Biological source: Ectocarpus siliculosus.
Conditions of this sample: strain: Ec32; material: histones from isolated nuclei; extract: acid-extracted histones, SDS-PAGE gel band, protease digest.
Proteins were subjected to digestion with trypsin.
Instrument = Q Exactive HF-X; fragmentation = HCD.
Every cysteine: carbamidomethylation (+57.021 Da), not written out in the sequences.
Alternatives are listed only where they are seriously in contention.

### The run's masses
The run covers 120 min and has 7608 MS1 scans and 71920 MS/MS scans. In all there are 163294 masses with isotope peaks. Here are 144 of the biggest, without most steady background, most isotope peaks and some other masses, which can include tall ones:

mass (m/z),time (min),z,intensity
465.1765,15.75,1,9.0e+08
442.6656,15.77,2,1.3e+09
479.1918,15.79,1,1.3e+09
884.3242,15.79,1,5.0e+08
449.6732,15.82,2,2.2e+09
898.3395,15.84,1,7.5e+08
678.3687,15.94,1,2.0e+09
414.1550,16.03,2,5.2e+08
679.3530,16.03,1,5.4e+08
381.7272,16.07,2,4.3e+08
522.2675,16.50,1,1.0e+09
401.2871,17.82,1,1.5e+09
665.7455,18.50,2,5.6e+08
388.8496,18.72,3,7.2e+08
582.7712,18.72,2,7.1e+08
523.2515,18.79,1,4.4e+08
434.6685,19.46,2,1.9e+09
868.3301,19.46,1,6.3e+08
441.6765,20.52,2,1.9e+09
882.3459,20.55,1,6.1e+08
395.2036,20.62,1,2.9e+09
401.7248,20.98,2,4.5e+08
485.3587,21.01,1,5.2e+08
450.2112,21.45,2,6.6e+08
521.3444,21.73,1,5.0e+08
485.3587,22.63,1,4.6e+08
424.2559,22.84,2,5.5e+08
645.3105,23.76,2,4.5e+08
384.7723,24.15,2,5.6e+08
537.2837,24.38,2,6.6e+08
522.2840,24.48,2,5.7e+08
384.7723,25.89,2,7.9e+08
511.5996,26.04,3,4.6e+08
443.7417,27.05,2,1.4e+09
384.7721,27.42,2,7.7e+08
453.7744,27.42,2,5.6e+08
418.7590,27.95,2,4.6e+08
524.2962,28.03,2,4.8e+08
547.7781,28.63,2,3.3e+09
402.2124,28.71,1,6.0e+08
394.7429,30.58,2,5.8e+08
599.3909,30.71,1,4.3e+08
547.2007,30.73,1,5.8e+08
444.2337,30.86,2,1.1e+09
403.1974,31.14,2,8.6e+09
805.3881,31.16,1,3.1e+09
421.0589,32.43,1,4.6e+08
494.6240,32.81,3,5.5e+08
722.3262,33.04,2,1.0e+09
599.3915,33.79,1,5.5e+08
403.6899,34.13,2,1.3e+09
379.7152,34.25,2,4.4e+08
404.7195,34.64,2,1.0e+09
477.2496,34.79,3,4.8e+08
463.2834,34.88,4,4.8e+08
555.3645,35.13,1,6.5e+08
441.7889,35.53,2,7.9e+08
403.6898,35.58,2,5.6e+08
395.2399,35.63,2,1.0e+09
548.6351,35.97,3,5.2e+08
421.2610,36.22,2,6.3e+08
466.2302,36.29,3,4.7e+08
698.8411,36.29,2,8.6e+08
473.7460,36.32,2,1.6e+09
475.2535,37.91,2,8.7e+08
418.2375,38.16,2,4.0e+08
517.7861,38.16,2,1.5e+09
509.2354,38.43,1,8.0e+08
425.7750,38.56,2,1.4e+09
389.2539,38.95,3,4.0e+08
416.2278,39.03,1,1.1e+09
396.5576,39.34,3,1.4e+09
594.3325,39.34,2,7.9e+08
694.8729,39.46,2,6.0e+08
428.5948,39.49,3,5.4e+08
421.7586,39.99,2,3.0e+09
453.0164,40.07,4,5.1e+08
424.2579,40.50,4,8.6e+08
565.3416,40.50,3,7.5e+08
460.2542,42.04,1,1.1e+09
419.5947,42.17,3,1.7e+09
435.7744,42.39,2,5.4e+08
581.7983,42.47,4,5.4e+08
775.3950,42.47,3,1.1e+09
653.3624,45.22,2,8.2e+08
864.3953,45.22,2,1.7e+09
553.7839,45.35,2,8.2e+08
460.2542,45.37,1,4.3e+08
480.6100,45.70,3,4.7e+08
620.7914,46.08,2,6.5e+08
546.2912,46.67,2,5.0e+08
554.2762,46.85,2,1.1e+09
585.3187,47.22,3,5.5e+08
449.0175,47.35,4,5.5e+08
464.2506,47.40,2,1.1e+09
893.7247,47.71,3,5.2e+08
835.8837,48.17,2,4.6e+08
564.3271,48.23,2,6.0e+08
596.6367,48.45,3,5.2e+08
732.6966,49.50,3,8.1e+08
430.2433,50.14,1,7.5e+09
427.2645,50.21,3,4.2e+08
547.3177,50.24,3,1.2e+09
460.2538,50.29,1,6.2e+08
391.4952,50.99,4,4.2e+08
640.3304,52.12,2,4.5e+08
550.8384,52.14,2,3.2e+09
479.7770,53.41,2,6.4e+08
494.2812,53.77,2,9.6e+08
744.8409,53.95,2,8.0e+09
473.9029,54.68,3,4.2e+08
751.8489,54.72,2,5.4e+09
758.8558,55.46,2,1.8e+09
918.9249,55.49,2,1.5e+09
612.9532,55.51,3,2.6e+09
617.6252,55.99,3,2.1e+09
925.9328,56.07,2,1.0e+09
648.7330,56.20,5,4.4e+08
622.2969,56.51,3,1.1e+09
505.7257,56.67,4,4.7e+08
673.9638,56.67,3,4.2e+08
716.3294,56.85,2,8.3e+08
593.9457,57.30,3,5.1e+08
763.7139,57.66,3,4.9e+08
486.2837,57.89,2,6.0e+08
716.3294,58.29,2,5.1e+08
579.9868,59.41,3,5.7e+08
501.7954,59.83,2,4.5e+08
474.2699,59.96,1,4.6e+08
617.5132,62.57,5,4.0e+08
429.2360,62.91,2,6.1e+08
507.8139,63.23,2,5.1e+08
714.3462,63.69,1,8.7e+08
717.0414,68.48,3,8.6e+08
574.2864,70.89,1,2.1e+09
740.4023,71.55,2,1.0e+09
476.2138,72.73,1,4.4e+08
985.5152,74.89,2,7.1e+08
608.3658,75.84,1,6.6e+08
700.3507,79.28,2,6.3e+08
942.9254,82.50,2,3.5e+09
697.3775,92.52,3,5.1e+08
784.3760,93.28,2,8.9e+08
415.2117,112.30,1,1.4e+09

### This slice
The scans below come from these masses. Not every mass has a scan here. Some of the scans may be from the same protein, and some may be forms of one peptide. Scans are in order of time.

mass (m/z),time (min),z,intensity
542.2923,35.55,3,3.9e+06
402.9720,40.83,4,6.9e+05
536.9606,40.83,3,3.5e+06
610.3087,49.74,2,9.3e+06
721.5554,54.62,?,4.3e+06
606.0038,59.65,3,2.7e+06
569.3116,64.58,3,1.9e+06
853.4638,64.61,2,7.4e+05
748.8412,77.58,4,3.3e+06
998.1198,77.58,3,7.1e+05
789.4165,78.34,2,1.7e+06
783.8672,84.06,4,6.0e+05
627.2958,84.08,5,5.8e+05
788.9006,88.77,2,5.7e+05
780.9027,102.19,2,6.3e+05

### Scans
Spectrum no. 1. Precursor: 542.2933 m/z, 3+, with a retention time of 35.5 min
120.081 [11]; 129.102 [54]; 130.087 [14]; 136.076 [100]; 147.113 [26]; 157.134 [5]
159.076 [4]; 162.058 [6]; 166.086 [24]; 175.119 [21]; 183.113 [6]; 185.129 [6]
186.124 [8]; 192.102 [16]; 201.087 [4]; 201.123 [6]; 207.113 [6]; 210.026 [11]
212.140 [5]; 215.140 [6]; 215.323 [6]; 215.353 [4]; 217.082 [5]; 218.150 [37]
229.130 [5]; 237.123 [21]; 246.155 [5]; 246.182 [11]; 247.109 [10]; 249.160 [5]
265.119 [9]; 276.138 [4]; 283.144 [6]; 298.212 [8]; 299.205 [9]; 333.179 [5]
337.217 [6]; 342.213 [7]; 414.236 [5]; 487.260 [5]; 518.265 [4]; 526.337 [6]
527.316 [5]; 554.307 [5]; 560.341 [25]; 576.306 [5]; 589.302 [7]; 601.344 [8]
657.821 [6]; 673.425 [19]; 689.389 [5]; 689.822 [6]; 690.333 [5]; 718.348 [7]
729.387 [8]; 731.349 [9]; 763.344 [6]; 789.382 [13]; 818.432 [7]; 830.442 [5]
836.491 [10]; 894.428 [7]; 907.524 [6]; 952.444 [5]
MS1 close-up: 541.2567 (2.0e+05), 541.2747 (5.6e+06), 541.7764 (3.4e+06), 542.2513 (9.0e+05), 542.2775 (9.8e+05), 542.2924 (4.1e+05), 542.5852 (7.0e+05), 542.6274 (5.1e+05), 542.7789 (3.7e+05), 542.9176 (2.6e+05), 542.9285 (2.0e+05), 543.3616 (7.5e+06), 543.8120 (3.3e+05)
Shortlist: {"M[Oxidation]KEIAEAYLGKEVK": "almost certain, 99%"}
Peak identities:
- y1-H2O, 129.102
- y1-NH3, 130.087
- imm(Y), 136.076
- y1, 147.113
- b2-CH4SO, 212.140
- y2, 246.182
- b2, 276.138
- y6^2, 337.217
- internal GKEV, 414.236
- b4, 518.265
- y10^2, 554.307
- y5, 560.341
- b5, 589.302
- y6, 673.425
- b6, 718.348
- b7, 789.382
- y7, 836.491
- y8, 907.524
- b8, 952.444

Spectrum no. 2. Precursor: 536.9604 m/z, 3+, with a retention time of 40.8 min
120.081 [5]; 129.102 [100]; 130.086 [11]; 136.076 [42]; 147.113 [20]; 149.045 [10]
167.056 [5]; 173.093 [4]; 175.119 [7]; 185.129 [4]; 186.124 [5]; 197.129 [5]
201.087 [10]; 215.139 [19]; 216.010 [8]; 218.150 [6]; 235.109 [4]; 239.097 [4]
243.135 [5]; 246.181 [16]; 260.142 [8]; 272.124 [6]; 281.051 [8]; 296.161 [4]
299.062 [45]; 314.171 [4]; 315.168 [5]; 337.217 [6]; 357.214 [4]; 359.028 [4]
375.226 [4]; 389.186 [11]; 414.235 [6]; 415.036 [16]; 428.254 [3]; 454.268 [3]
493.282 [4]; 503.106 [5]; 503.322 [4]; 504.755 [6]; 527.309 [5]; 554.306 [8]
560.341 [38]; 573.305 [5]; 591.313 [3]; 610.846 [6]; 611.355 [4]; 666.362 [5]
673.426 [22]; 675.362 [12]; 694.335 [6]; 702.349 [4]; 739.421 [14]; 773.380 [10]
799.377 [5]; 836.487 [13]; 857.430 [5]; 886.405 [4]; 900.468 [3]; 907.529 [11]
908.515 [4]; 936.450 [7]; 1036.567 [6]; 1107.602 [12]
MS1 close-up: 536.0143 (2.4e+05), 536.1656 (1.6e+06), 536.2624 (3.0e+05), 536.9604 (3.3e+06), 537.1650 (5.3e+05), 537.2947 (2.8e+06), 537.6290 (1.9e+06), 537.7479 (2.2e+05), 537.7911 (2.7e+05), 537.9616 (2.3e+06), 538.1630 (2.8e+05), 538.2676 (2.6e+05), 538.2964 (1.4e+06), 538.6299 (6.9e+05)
Against scan 1, the neutral mass is about 16.00 Da lighter. The peaks in common include scan 1's y1, y2, y5, y6, y6^2, y7, y8 and y10^2. Shifted by that mass: that scan's b2 to 260.142, b5 to 573.305, b6 to 702.349, b7 to 773.380, b8 to 936.450.
Shortlist: {"MKEIAEAYLGKEVK": "almost certain, 99%"}
Peak identities:
- y1-H2O, 129.102
- y1-NH3, 130.086
- imm(Y), 136.076
- y1, 147.113
- internal AE-CO, 173.093
- internal IA, 185.129
- internal GK, 186.124
- internal AE, 201.087
- internal EI-CO, 215.139
- internal AY, 235.109
- internal EI, 243.135
- y2, 246.181
- b2, 260.142
- internal AEA, 272.124
- internal EIA-H2O, 296.161
- internal EIA, 314.171
- internal GKE, 315.168
- y6^2, 337.217
- y3-H2O, 357.214
- y3, 375.226
- b3, 389.186
- internal GKEV, 414.235
- internal LGKE, 428.254
- y8^2, 454.268
- y13^3, 493.282
- y4, 503.322
- y10^2, 554.306
- y5, 560.341
- b5, 573.305
- y11^2, 610.846
- y12-H2O^2, 666.362
- y6, 673.426
- y12^2, 675.362
- b6, 702.349
- y13^2, 739.421
- b7, 773.380
- y7, 836.487
- y8, 907.529
- b8, 936.450
- y9, 1036.567
- y10, 1107.602

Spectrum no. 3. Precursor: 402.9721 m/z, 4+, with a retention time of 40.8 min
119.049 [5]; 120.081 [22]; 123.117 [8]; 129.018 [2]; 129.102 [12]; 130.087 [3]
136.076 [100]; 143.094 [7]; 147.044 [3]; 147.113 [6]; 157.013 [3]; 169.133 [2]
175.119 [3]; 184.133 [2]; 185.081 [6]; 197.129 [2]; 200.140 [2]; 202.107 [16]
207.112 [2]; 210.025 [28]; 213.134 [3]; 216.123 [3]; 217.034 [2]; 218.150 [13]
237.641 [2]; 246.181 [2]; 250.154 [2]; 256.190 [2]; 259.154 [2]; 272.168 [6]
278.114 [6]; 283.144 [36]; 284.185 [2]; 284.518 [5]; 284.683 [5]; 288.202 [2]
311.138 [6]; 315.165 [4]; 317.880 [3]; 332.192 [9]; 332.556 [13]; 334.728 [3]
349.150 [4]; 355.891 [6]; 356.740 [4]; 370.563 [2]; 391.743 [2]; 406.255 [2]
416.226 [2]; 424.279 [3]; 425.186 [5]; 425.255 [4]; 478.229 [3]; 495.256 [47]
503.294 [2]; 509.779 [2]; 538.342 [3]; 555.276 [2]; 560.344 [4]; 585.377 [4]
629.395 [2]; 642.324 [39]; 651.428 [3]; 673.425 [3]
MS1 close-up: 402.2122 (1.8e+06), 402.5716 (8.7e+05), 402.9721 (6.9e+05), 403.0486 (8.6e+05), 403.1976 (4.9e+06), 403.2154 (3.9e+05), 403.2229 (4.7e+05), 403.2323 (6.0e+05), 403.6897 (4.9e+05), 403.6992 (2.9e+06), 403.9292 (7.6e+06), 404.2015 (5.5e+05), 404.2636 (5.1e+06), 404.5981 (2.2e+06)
The same neutral mass as scan 2, in a different charge state and at about the same time. Recurring here: that scan's y1, y2, y5 and y6.
Shortlist: {"MKEIAEAYLGKEVK": "highly likely, 90%"}
Peak identities:
- y1-H2O, 129.102
- y1-NH3, 130.087
- imm(Y), 136.076
- y1, 147.113
- y2, 246.181
- internal GKE, 315.165
- y9-H2O^2, 509.779
- y5, 560.344
- y6, 673.425

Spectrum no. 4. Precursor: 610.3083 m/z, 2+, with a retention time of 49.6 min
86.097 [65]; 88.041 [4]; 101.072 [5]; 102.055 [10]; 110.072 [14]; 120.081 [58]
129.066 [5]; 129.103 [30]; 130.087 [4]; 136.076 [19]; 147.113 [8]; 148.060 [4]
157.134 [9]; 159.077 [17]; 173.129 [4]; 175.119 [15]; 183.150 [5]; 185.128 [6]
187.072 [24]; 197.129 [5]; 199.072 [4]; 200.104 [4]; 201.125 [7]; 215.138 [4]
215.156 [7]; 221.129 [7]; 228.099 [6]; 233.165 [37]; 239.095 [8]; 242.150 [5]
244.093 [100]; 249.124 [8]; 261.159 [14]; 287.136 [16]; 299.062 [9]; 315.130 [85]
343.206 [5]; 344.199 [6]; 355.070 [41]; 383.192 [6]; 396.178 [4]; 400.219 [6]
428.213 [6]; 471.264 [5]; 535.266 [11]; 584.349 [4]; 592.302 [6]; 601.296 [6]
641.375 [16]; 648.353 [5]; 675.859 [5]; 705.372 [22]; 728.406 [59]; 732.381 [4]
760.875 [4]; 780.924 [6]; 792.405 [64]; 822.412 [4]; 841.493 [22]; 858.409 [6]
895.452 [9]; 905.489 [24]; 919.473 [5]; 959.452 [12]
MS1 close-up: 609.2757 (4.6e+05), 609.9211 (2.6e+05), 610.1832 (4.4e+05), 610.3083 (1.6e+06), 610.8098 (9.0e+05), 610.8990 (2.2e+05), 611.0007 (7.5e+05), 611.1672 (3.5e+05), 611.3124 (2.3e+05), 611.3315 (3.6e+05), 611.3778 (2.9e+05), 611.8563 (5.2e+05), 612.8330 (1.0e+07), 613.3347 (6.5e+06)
Shortlist: {"DAGAISGLNVM[Oxidation]R": "almost certain, 99%"}
Peak identities:
- imm(L/I), 86.097
- a1, 88.041
- internal AG-CO, 101.072
- internal AG, 129.066
- internal AI-CO, 157.134
- a2, 159.077
- internal IS-CO, 173.129
- y1, 175.119
- internal AI, 185.128
- b2, 187.072
- internal AGA, 200.104
- internal IS, 201.125
- internal GAI, 242.150
- b3, 244.093
- a4, 287.136
- b4, 315.130
- a5, 400.219
- b5, 428.213
- y4-CH4SO, 471.264
- y4, 535.266
- y5-CH4SO, 584.349
- y6-CH4SO, 641.375
- y5, 648.353
- y6, 705.372
- y7-CH4SO, 728.406
- y7, 792.405
- y8-CH4SO, 841.493
- y8, 905.489

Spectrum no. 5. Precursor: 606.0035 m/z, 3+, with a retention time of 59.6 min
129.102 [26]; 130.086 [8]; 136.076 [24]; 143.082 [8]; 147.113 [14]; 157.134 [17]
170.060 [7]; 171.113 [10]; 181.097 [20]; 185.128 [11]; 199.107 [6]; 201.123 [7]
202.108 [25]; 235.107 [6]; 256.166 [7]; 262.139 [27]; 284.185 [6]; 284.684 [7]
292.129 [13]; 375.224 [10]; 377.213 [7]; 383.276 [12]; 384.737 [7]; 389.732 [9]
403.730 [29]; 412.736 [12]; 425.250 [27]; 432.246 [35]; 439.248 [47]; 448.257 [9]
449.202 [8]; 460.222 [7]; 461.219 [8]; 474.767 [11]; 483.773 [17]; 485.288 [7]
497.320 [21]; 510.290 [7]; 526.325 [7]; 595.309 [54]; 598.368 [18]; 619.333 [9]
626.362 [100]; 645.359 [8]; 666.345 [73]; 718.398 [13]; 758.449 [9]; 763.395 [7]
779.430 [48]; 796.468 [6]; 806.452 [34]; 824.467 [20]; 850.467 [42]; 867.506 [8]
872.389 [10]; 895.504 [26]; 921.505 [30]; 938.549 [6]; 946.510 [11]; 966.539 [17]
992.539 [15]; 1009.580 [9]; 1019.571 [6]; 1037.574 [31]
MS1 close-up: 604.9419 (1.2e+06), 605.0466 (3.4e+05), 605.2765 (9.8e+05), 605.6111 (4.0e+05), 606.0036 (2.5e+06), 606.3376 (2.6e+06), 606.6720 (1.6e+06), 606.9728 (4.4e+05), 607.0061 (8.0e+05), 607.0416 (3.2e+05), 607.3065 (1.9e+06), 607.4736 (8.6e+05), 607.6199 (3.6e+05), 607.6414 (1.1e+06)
Shortlist: {"RIINEPTAAAIAYGLDK": "more likely than not, 70%", "RIINEPTAAALAYGLDK": "less likely, 25%"}
Peak identities, assuming the first:
- y1-H2O, 129.102
- y1-NH3, 130.086
- imm(Y), 136.076
- internal AA, 143.082
- y1, 147.113
- internal AI-CO, 157.134
- internal GL, 171.113
- internal PT-H2O, 181.097
- internal AI, 185.128
- internal PT, 199.107
- internal AY, 235.107
- internal AAI, 256.166
- y2, 262.139
- internal AYG, 292.129
- y3, 375.224
- b3, 383.276
- b7-H2O^2, 403.730
- b7^2, 412.736
- y4, 432.246
- b8-H2O^2, 439.248
- b8^2, 448.257
- internal YGLD, 449.202
- b9-H2O^2, 474.767
- b9^2, 483.773
- b4, 497.320
- b10-H2O^2, 510.290
- y5, 595.309
- a5, 598.368
- b5, 626.362
- y6, 666.345
- y7, 779.430
- a7, 796.468
- b7-H2O, 806.452
- b7, 824.467
- y8, 850.467
- a8, 867.506
- b8, 895.504
- y9, 921.505
- a9, 938.549
- b9, 966.539
- y10, 992.539
- a10, 1009.580
- b10-H2O, 1019.571
- b10, 1037.574

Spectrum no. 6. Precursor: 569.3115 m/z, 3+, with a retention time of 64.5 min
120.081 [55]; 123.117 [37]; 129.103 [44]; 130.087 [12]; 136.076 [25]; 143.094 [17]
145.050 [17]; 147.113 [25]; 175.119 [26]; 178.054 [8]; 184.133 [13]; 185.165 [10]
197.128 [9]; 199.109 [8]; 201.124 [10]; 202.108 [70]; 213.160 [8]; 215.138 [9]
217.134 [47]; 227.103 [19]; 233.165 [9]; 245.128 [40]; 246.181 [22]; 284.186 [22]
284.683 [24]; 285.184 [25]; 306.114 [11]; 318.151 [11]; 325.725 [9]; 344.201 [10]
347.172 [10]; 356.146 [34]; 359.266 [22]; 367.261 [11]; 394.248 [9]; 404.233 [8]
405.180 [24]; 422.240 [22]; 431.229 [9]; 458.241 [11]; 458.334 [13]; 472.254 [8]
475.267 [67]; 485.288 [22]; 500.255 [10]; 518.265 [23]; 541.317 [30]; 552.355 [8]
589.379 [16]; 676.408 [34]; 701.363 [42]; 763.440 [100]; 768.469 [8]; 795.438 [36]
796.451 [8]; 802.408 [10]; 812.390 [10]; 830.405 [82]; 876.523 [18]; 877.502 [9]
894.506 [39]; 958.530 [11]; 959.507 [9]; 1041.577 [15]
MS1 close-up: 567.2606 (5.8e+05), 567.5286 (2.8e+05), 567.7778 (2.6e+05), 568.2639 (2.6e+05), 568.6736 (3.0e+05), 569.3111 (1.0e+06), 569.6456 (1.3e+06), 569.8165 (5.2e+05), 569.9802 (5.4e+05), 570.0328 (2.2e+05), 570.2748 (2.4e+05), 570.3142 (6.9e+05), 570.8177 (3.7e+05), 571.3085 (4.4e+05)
Shortlist: {"KQFAPEEISSMVLVK": "almost certain, 99%"}
Peak identities:
- imm(F), 120.081
- y1-H2O, 129.103
- y1-NH3, 130.087
- y1, 147.113
- y2, 246.181
- internal SSM, 306.114
- internal SMV, 318.151
- internal MVL, 344.201
- internal QFA, 347.172
- internal PEE, 356.146
- y3, 359.266
- b3, 404.233
- internal SSMV, 405.180
- b4-NH3, 458.241
- y4, 458.334
- b8^2, 472.254
- b4, 475.267
- y5, 589.379
- y6, 676.408
- b6, 701.363
- y7, 763.440
- a7, 802.408
- b7-H2O, 812.390
- b7, 830.405
- y8, 876.523

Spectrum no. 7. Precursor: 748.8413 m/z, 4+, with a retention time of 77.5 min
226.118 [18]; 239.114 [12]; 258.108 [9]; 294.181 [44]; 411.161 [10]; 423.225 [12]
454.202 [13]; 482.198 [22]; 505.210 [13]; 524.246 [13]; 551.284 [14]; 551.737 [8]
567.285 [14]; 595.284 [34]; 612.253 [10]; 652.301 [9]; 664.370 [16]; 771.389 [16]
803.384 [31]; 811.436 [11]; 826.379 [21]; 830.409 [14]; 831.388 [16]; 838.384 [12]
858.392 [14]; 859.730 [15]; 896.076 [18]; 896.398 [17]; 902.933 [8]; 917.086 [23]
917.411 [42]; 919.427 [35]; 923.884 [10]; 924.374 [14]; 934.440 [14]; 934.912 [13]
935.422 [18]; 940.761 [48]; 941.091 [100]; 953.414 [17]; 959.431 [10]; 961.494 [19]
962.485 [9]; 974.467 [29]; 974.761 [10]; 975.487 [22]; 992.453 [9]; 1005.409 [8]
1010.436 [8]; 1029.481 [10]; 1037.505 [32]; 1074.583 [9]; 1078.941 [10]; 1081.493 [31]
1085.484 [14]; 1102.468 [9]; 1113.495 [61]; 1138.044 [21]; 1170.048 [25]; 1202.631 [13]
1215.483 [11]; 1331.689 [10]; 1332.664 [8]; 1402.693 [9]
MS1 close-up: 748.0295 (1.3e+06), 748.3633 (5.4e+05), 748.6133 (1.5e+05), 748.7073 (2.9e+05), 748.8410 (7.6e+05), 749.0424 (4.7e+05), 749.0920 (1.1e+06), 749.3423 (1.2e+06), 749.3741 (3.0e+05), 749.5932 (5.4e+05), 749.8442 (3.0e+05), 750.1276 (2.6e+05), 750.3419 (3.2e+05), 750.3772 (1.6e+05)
Shortlist: {"ATAGDTHLGGEDFDNRM[Oxidation]VDYFLQEFK": "almost certain, 99%"}
Peak identities:
- b3-H2O, 226.118
- y2, 294.181
- internal GDTH, 411.161
- y3, 423.225
- y4, 551.284
- y5, 664.370
- y12-CH4SO^2, 771.389
- y12^2, 803.384
- y6, 811.436
- y21^3, 859.730
- y23^3, 917.086
- y14^2, 934.440
- y24^3, 940.761
- y24^3 M+1, 941.091
- b11-H2O, 992.453
- y18-CH4SO^2, 1081.493
- y18^2, 1113.495
- y19-CH4SO^2, 1138.044
- y19^2, 1170.048
Likely interfering peptide: AVGGSNVEQAEGALNAMTHFIK, 3+, precursor 748.71. Ions: y8 961.494, y9 1074.583, y11 1202.631, y12 1331.689

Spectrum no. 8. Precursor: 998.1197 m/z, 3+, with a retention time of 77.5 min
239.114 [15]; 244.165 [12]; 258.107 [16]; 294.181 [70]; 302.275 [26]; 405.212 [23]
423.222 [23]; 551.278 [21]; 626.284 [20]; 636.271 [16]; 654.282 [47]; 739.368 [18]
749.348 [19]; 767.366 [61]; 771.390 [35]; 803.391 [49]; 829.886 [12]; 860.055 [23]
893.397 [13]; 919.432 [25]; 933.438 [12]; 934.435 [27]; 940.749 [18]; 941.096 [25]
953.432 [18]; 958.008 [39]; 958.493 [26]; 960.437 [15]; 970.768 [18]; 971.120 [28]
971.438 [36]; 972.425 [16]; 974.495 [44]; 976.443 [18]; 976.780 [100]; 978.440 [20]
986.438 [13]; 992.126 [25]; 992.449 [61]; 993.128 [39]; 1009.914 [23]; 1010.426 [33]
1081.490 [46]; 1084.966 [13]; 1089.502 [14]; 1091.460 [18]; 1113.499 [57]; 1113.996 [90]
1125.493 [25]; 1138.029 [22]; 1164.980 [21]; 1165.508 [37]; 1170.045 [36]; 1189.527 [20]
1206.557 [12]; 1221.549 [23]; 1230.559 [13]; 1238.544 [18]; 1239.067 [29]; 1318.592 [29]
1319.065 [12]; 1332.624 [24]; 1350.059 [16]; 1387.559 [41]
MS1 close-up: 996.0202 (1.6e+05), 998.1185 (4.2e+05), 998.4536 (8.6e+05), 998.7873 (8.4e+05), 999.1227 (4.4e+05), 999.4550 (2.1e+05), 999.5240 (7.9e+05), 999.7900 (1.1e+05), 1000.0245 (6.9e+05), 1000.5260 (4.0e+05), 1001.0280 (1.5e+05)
The same neutral mass as scan 7, at another charge and at about the same time. Shared peaks include scan 7's y2, y3, y4, y12^2, y14^2, y18^2, y19^2 and y24^3.
Shortlist: {"ATAGDTHLGGEDFDNRM[Oxidation]VDYFLQEFK": "highly likely, 90%"}
Peak identities:
- internal TH, 239.114
- internal QE, 258.107
- y2, 294.181
- y3-H2O, 405.212
- y3, 423.222
- y4, 551.278
- a7, 626.284
- b7-H2O, 636.271
- b7, 654.282
- a8, 739.368
- b8-H2O, 749.348
- b8, 767.366
- y12-CH4SO^2, 771.390
- y12^2, 803.391
- y14^2, 934.435
- y24^3, 940.749
- y7, 974.495
- p-CH4SO^3, 976.780
- p-H2O^3, 992.126
- p-NH3^3, 992.449
- b19^2, 1009.914
- y18-CH4SO^2, 1081.490
- y17^2, 1084.966
- b20^2, 1091.460
- y18^2, 1113.499
- y18^2 M+1, 1113.996
- b12, 1125.493
- y19-CH4SO^2, 1138.029
- b21^2, 1164.980
- y19^2, 1170.045
- y20-CH4SO^2, 1206.557
- b22^2, 1221.549
- y20^2, 1238.544
- y10-NH3, 1318.592
- b14, 1387.559

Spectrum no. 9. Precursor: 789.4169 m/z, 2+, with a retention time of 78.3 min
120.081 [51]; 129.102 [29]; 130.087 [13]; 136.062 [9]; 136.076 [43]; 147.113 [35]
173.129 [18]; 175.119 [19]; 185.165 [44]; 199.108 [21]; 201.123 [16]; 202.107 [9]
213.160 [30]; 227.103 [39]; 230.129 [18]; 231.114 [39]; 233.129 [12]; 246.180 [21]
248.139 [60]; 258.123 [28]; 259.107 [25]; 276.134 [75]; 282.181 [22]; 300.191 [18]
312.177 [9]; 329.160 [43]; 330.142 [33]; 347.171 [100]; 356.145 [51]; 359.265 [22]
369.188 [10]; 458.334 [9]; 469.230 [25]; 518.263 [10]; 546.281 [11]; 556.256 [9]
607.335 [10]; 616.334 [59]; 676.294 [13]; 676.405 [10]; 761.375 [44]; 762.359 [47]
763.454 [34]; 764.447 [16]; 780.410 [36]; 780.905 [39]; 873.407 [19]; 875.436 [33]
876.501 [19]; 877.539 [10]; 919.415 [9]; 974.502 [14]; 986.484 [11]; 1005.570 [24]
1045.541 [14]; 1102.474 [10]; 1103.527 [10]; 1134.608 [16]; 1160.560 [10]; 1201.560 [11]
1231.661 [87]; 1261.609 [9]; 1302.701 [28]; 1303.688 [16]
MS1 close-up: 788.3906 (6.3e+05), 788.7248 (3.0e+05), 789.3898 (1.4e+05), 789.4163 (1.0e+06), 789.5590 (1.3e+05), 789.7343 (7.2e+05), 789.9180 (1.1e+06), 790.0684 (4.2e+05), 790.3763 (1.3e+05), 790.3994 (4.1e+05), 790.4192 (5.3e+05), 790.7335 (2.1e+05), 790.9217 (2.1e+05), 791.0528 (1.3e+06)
Against scan 6, the neutral mass is about 128.09 Da lighter. Shared peaks include scan 6's y1, y2, y3, y4 and y6. Moved by the same mass: scan 6's b3 to 276.134 (b2 here), b4 to 347.171 (b3 here).
Shortlist: {"QFAPEEISSMVLVK": "almost certain, 99%"}
Peak identities:
- imm(F), 120.081
- y1-H2O, 129.102
- y1-NH3, 130.087
- y1, 147.113
- internal IS-CO, 173.129
- internal VL-CO, 185.165
- internal PE-CO, 199.108
- internal IS, 201.123
- internal VL, 213.160
- internal PE, 227.103
- y2, 246.180
- a2, 248.139
- b2-H2O, 258.123
- b2-NH3, 259.107
- b2, 276.134
- b3-H2O, 329.160
- b3-NH3, 330.142
- b3, 347.171
- internal PEE, 356.145
- y3, 359.265
- y4, 458.334
- internal PEEI, 469.230
- y11-H2O^2, 607.335
- y11^2, 616.334
- y6, 676.405
- p-H2O^2, 780.410
- p-NH3^2, 780.905
- y9, 1005.570
- y10, 1134.608
- b11-H2O, 1201.560
- y11, 1231.661
- y12, 1302.701

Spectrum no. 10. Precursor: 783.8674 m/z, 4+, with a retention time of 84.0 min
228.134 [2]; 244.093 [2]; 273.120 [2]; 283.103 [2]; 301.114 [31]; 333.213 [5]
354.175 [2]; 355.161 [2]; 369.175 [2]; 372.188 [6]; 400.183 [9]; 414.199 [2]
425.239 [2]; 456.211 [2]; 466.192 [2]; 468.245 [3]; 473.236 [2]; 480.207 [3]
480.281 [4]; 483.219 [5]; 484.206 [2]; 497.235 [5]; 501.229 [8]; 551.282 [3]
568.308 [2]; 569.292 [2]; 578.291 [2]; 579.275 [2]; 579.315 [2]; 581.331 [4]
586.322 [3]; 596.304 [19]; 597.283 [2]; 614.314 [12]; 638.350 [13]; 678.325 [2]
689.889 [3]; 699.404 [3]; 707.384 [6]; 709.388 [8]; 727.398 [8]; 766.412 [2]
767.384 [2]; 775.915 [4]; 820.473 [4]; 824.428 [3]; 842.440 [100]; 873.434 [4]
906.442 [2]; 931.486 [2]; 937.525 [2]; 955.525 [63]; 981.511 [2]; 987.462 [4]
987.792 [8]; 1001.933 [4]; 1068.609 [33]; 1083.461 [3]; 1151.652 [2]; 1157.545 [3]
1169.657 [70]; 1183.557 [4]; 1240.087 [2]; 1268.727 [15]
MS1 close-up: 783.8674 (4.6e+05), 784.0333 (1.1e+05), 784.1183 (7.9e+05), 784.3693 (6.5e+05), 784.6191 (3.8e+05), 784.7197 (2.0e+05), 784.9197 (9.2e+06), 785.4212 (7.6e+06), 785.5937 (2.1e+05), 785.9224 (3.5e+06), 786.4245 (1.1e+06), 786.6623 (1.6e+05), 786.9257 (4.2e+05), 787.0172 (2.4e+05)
Compared with scan 8, this peptide measures about 140.10 Da heavier. Shifted by that mass, divided by the ion's charge: scan 8's y12^2 to 873.434 (y13^2 here), y18^2 to 1183.557 (y19^2 here), y19^2 to 1240.087 (y20^2 here), y24^3 to 987.462 (y25^3 here).
Shortlist: {"ATAGDTHLGGEDFDNRMVDYFLQEFKR": "highly likely, 90%"}
Peak identities:
- y4, 579.315
- y9-H2O^2, 614.314
- y5, 707.384
- y6, 820.473
- y13^2, 873.434
- y22^3, 906.442
- y25^3, 987.462
- y25^3 M+1, 987.792
- b19^2, 1001.933
- b20^2, 1083.461
- y19^2, 1183.557
- y20^2, 1240.087

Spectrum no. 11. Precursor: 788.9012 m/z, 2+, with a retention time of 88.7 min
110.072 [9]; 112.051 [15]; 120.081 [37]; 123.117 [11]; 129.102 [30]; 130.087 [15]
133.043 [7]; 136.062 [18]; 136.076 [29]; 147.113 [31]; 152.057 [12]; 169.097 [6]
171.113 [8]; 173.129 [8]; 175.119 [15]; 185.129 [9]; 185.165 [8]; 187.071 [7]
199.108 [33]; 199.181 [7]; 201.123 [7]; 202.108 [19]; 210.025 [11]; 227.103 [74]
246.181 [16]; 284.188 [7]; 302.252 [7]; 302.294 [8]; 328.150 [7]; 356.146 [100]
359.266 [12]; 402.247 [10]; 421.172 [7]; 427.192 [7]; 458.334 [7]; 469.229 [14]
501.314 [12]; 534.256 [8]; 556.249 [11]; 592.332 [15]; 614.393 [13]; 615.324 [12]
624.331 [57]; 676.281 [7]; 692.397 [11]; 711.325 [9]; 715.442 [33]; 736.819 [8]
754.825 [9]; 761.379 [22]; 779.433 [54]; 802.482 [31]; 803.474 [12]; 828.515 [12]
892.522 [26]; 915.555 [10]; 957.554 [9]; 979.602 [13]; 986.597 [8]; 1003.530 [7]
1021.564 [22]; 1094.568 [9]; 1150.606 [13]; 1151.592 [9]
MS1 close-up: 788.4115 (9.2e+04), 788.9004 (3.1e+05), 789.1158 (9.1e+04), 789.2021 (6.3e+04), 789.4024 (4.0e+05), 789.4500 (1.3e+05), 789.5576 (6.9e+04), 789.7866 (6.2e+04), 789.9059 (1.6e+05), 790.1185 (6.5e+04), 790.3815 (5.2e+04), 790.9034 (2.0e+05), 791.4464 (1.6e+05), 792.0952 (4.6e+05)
Against scan 9, this peptide measures about 1.03 Da lighter. The peaks in common include scan 9's y1, y2, y3 and y4.
Shortlist: {"[Gln->pyro-Glu]-QFAPEEISSM[Oxidation]VLVK": "almost certain, 99%"}
Peak identities:
- imm(F), 120.081
- y1-H2O, 129.102
- y1-NH3, 130.087
- y1, 147.113
- y2, 246.181
- internal PEE, 356.146
- y3, 359.266
- y4, 458.334
- internal PEEI, 469.229
- y11-CH4SO^2, 592.332
- y11-H2O^2, 615.324
- y11^2, 624.331
- y6, 692.397
- y7, 779.433
- y8-CH4SO, 828.515
- y8, 892.522
- y9, 1021.564
- y10, 1150.606

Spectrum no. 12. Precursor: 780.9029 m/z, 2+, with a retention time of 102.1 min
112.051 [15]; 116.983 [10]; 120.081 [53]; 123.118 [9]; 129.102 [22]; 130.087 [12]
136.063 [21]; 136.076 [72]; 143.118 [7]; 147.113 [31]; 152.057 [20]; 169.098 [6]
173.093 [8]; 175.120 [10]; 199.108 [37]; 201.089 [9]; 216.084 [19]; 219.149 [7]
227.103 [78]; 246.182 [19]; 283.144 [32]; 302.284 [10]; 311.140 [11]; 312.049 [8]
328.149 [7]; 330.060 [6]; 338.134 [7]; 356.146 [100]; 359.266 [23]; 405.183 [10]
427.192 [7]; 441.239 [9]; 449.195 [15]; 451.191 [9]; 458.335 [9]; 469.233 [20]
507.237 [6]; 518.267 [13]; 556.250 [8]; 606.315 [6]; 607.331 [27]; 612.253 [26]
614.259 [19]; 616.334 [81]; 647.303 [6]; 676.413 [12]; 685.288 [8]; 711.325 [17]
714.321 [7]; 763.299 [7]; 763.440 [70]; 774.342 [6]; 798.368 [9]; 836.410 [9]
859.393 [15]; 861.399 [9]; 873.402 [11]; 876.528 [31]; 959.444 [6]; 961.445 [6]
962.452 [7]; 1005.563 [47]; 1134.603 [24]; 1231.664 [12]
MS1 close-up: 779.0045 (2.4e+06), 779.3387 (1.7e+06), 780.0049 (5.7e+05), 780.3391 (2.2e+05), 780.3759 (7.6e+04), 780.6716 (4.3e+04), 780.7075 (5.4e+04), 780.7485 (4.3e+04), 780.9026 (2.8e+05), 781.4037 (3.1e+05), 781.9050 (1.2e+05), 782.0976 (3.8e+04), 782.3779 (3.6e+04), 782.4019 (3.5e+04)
Compared with scan 11, the neutral mass is about 16.00 Da lighter. The peaks in common include scan 11's y1, y2, y3 and y4. Moved by the same mass: scan 11's y6 to 676.413, y7 to 763.440, y8 to 876.528, y9 to 1005.563, y10 to 1134.603.
Shortlist: {"[Gln->pyro-Glu]-QFAPEEISSMVLVK": "almost certain, 99%"}
Peak identities:
- imm(F), 120.081
- y1-H2O, 129.102
- y1-NH3, 130.087
- y1, 147.113
- y2, 246.182
- internal PEE-H2O, 338.134
- internal PEE, 356.146
- y3, 359.266
- internal SSMV, 405.183
- b4, 427.192
- y4, 458.335
- internal PEEI, 469.233
- b5, 556.250
- y11-H2O^2, 607.331
- y11^2, 616.334
- y6, 676.413
- b6, 685.288
- y7, 763.440
- b7, 798.368
- y8, 876.528
- y9, 1005.563
- y10, 1134.603
- y11, 1231.664

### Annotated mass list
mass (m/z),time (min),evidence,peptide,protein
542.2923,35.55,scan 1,M[Oxidation]KEIAEAYLGKEVK,HSP
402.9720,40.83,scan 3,MKEIAEAYLGKEVK,HSP
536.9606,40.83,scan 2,MKEIAEAYLGKEVK,HSP
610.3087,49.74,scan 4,DAGAISGLNVM[Oxidation]R,HSP
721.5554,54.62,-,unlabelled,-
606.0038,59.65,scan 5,RIINEPTAAAIAYGLDK (I or L uncertain),HSP
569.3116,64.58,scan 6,KQFAPEEISSMVLVK,HSP
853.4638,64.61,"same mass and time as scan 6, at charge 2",KQFAPEEISSMVLVK,HSP
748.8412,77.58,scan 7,ATAGDTHLGGEDFDNRM[Oxidation]VDYFLQEFK,HSP
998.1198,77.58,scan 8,ATAGDTHLGGEDFDNRM[Oxidation]VDYFLQEFK,HSP
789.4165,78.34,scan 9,QFAPEEISSMVLVK,HSP
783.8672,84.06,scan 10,ATAGDTHLGGEDFDNRMVDYFLQEFKR,HSP
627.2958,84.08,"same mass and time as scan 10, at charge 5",ATAGDTHLGGEDFDNRMVDYFLQEFKR,HSP
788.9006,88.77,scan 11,[Gln->pyro-Glu]-QFAPEEISSM[Oxidation]VLVK,HSP
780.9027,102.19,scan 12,[Gln->pyro-Glu]-QFAPEEISSMVLVK,HSP

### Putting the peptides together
- Scans 1, 2, 3, 4, 5, 6, 7, 8, 9, 10, 11 and 12: 7 peptides of Molecular chaperones HSP70/HSC70, HSP70 superfamily (HSP, D7FK90). These scans cover residues 115-143, 163-190 and 223-249 of its 658 residues.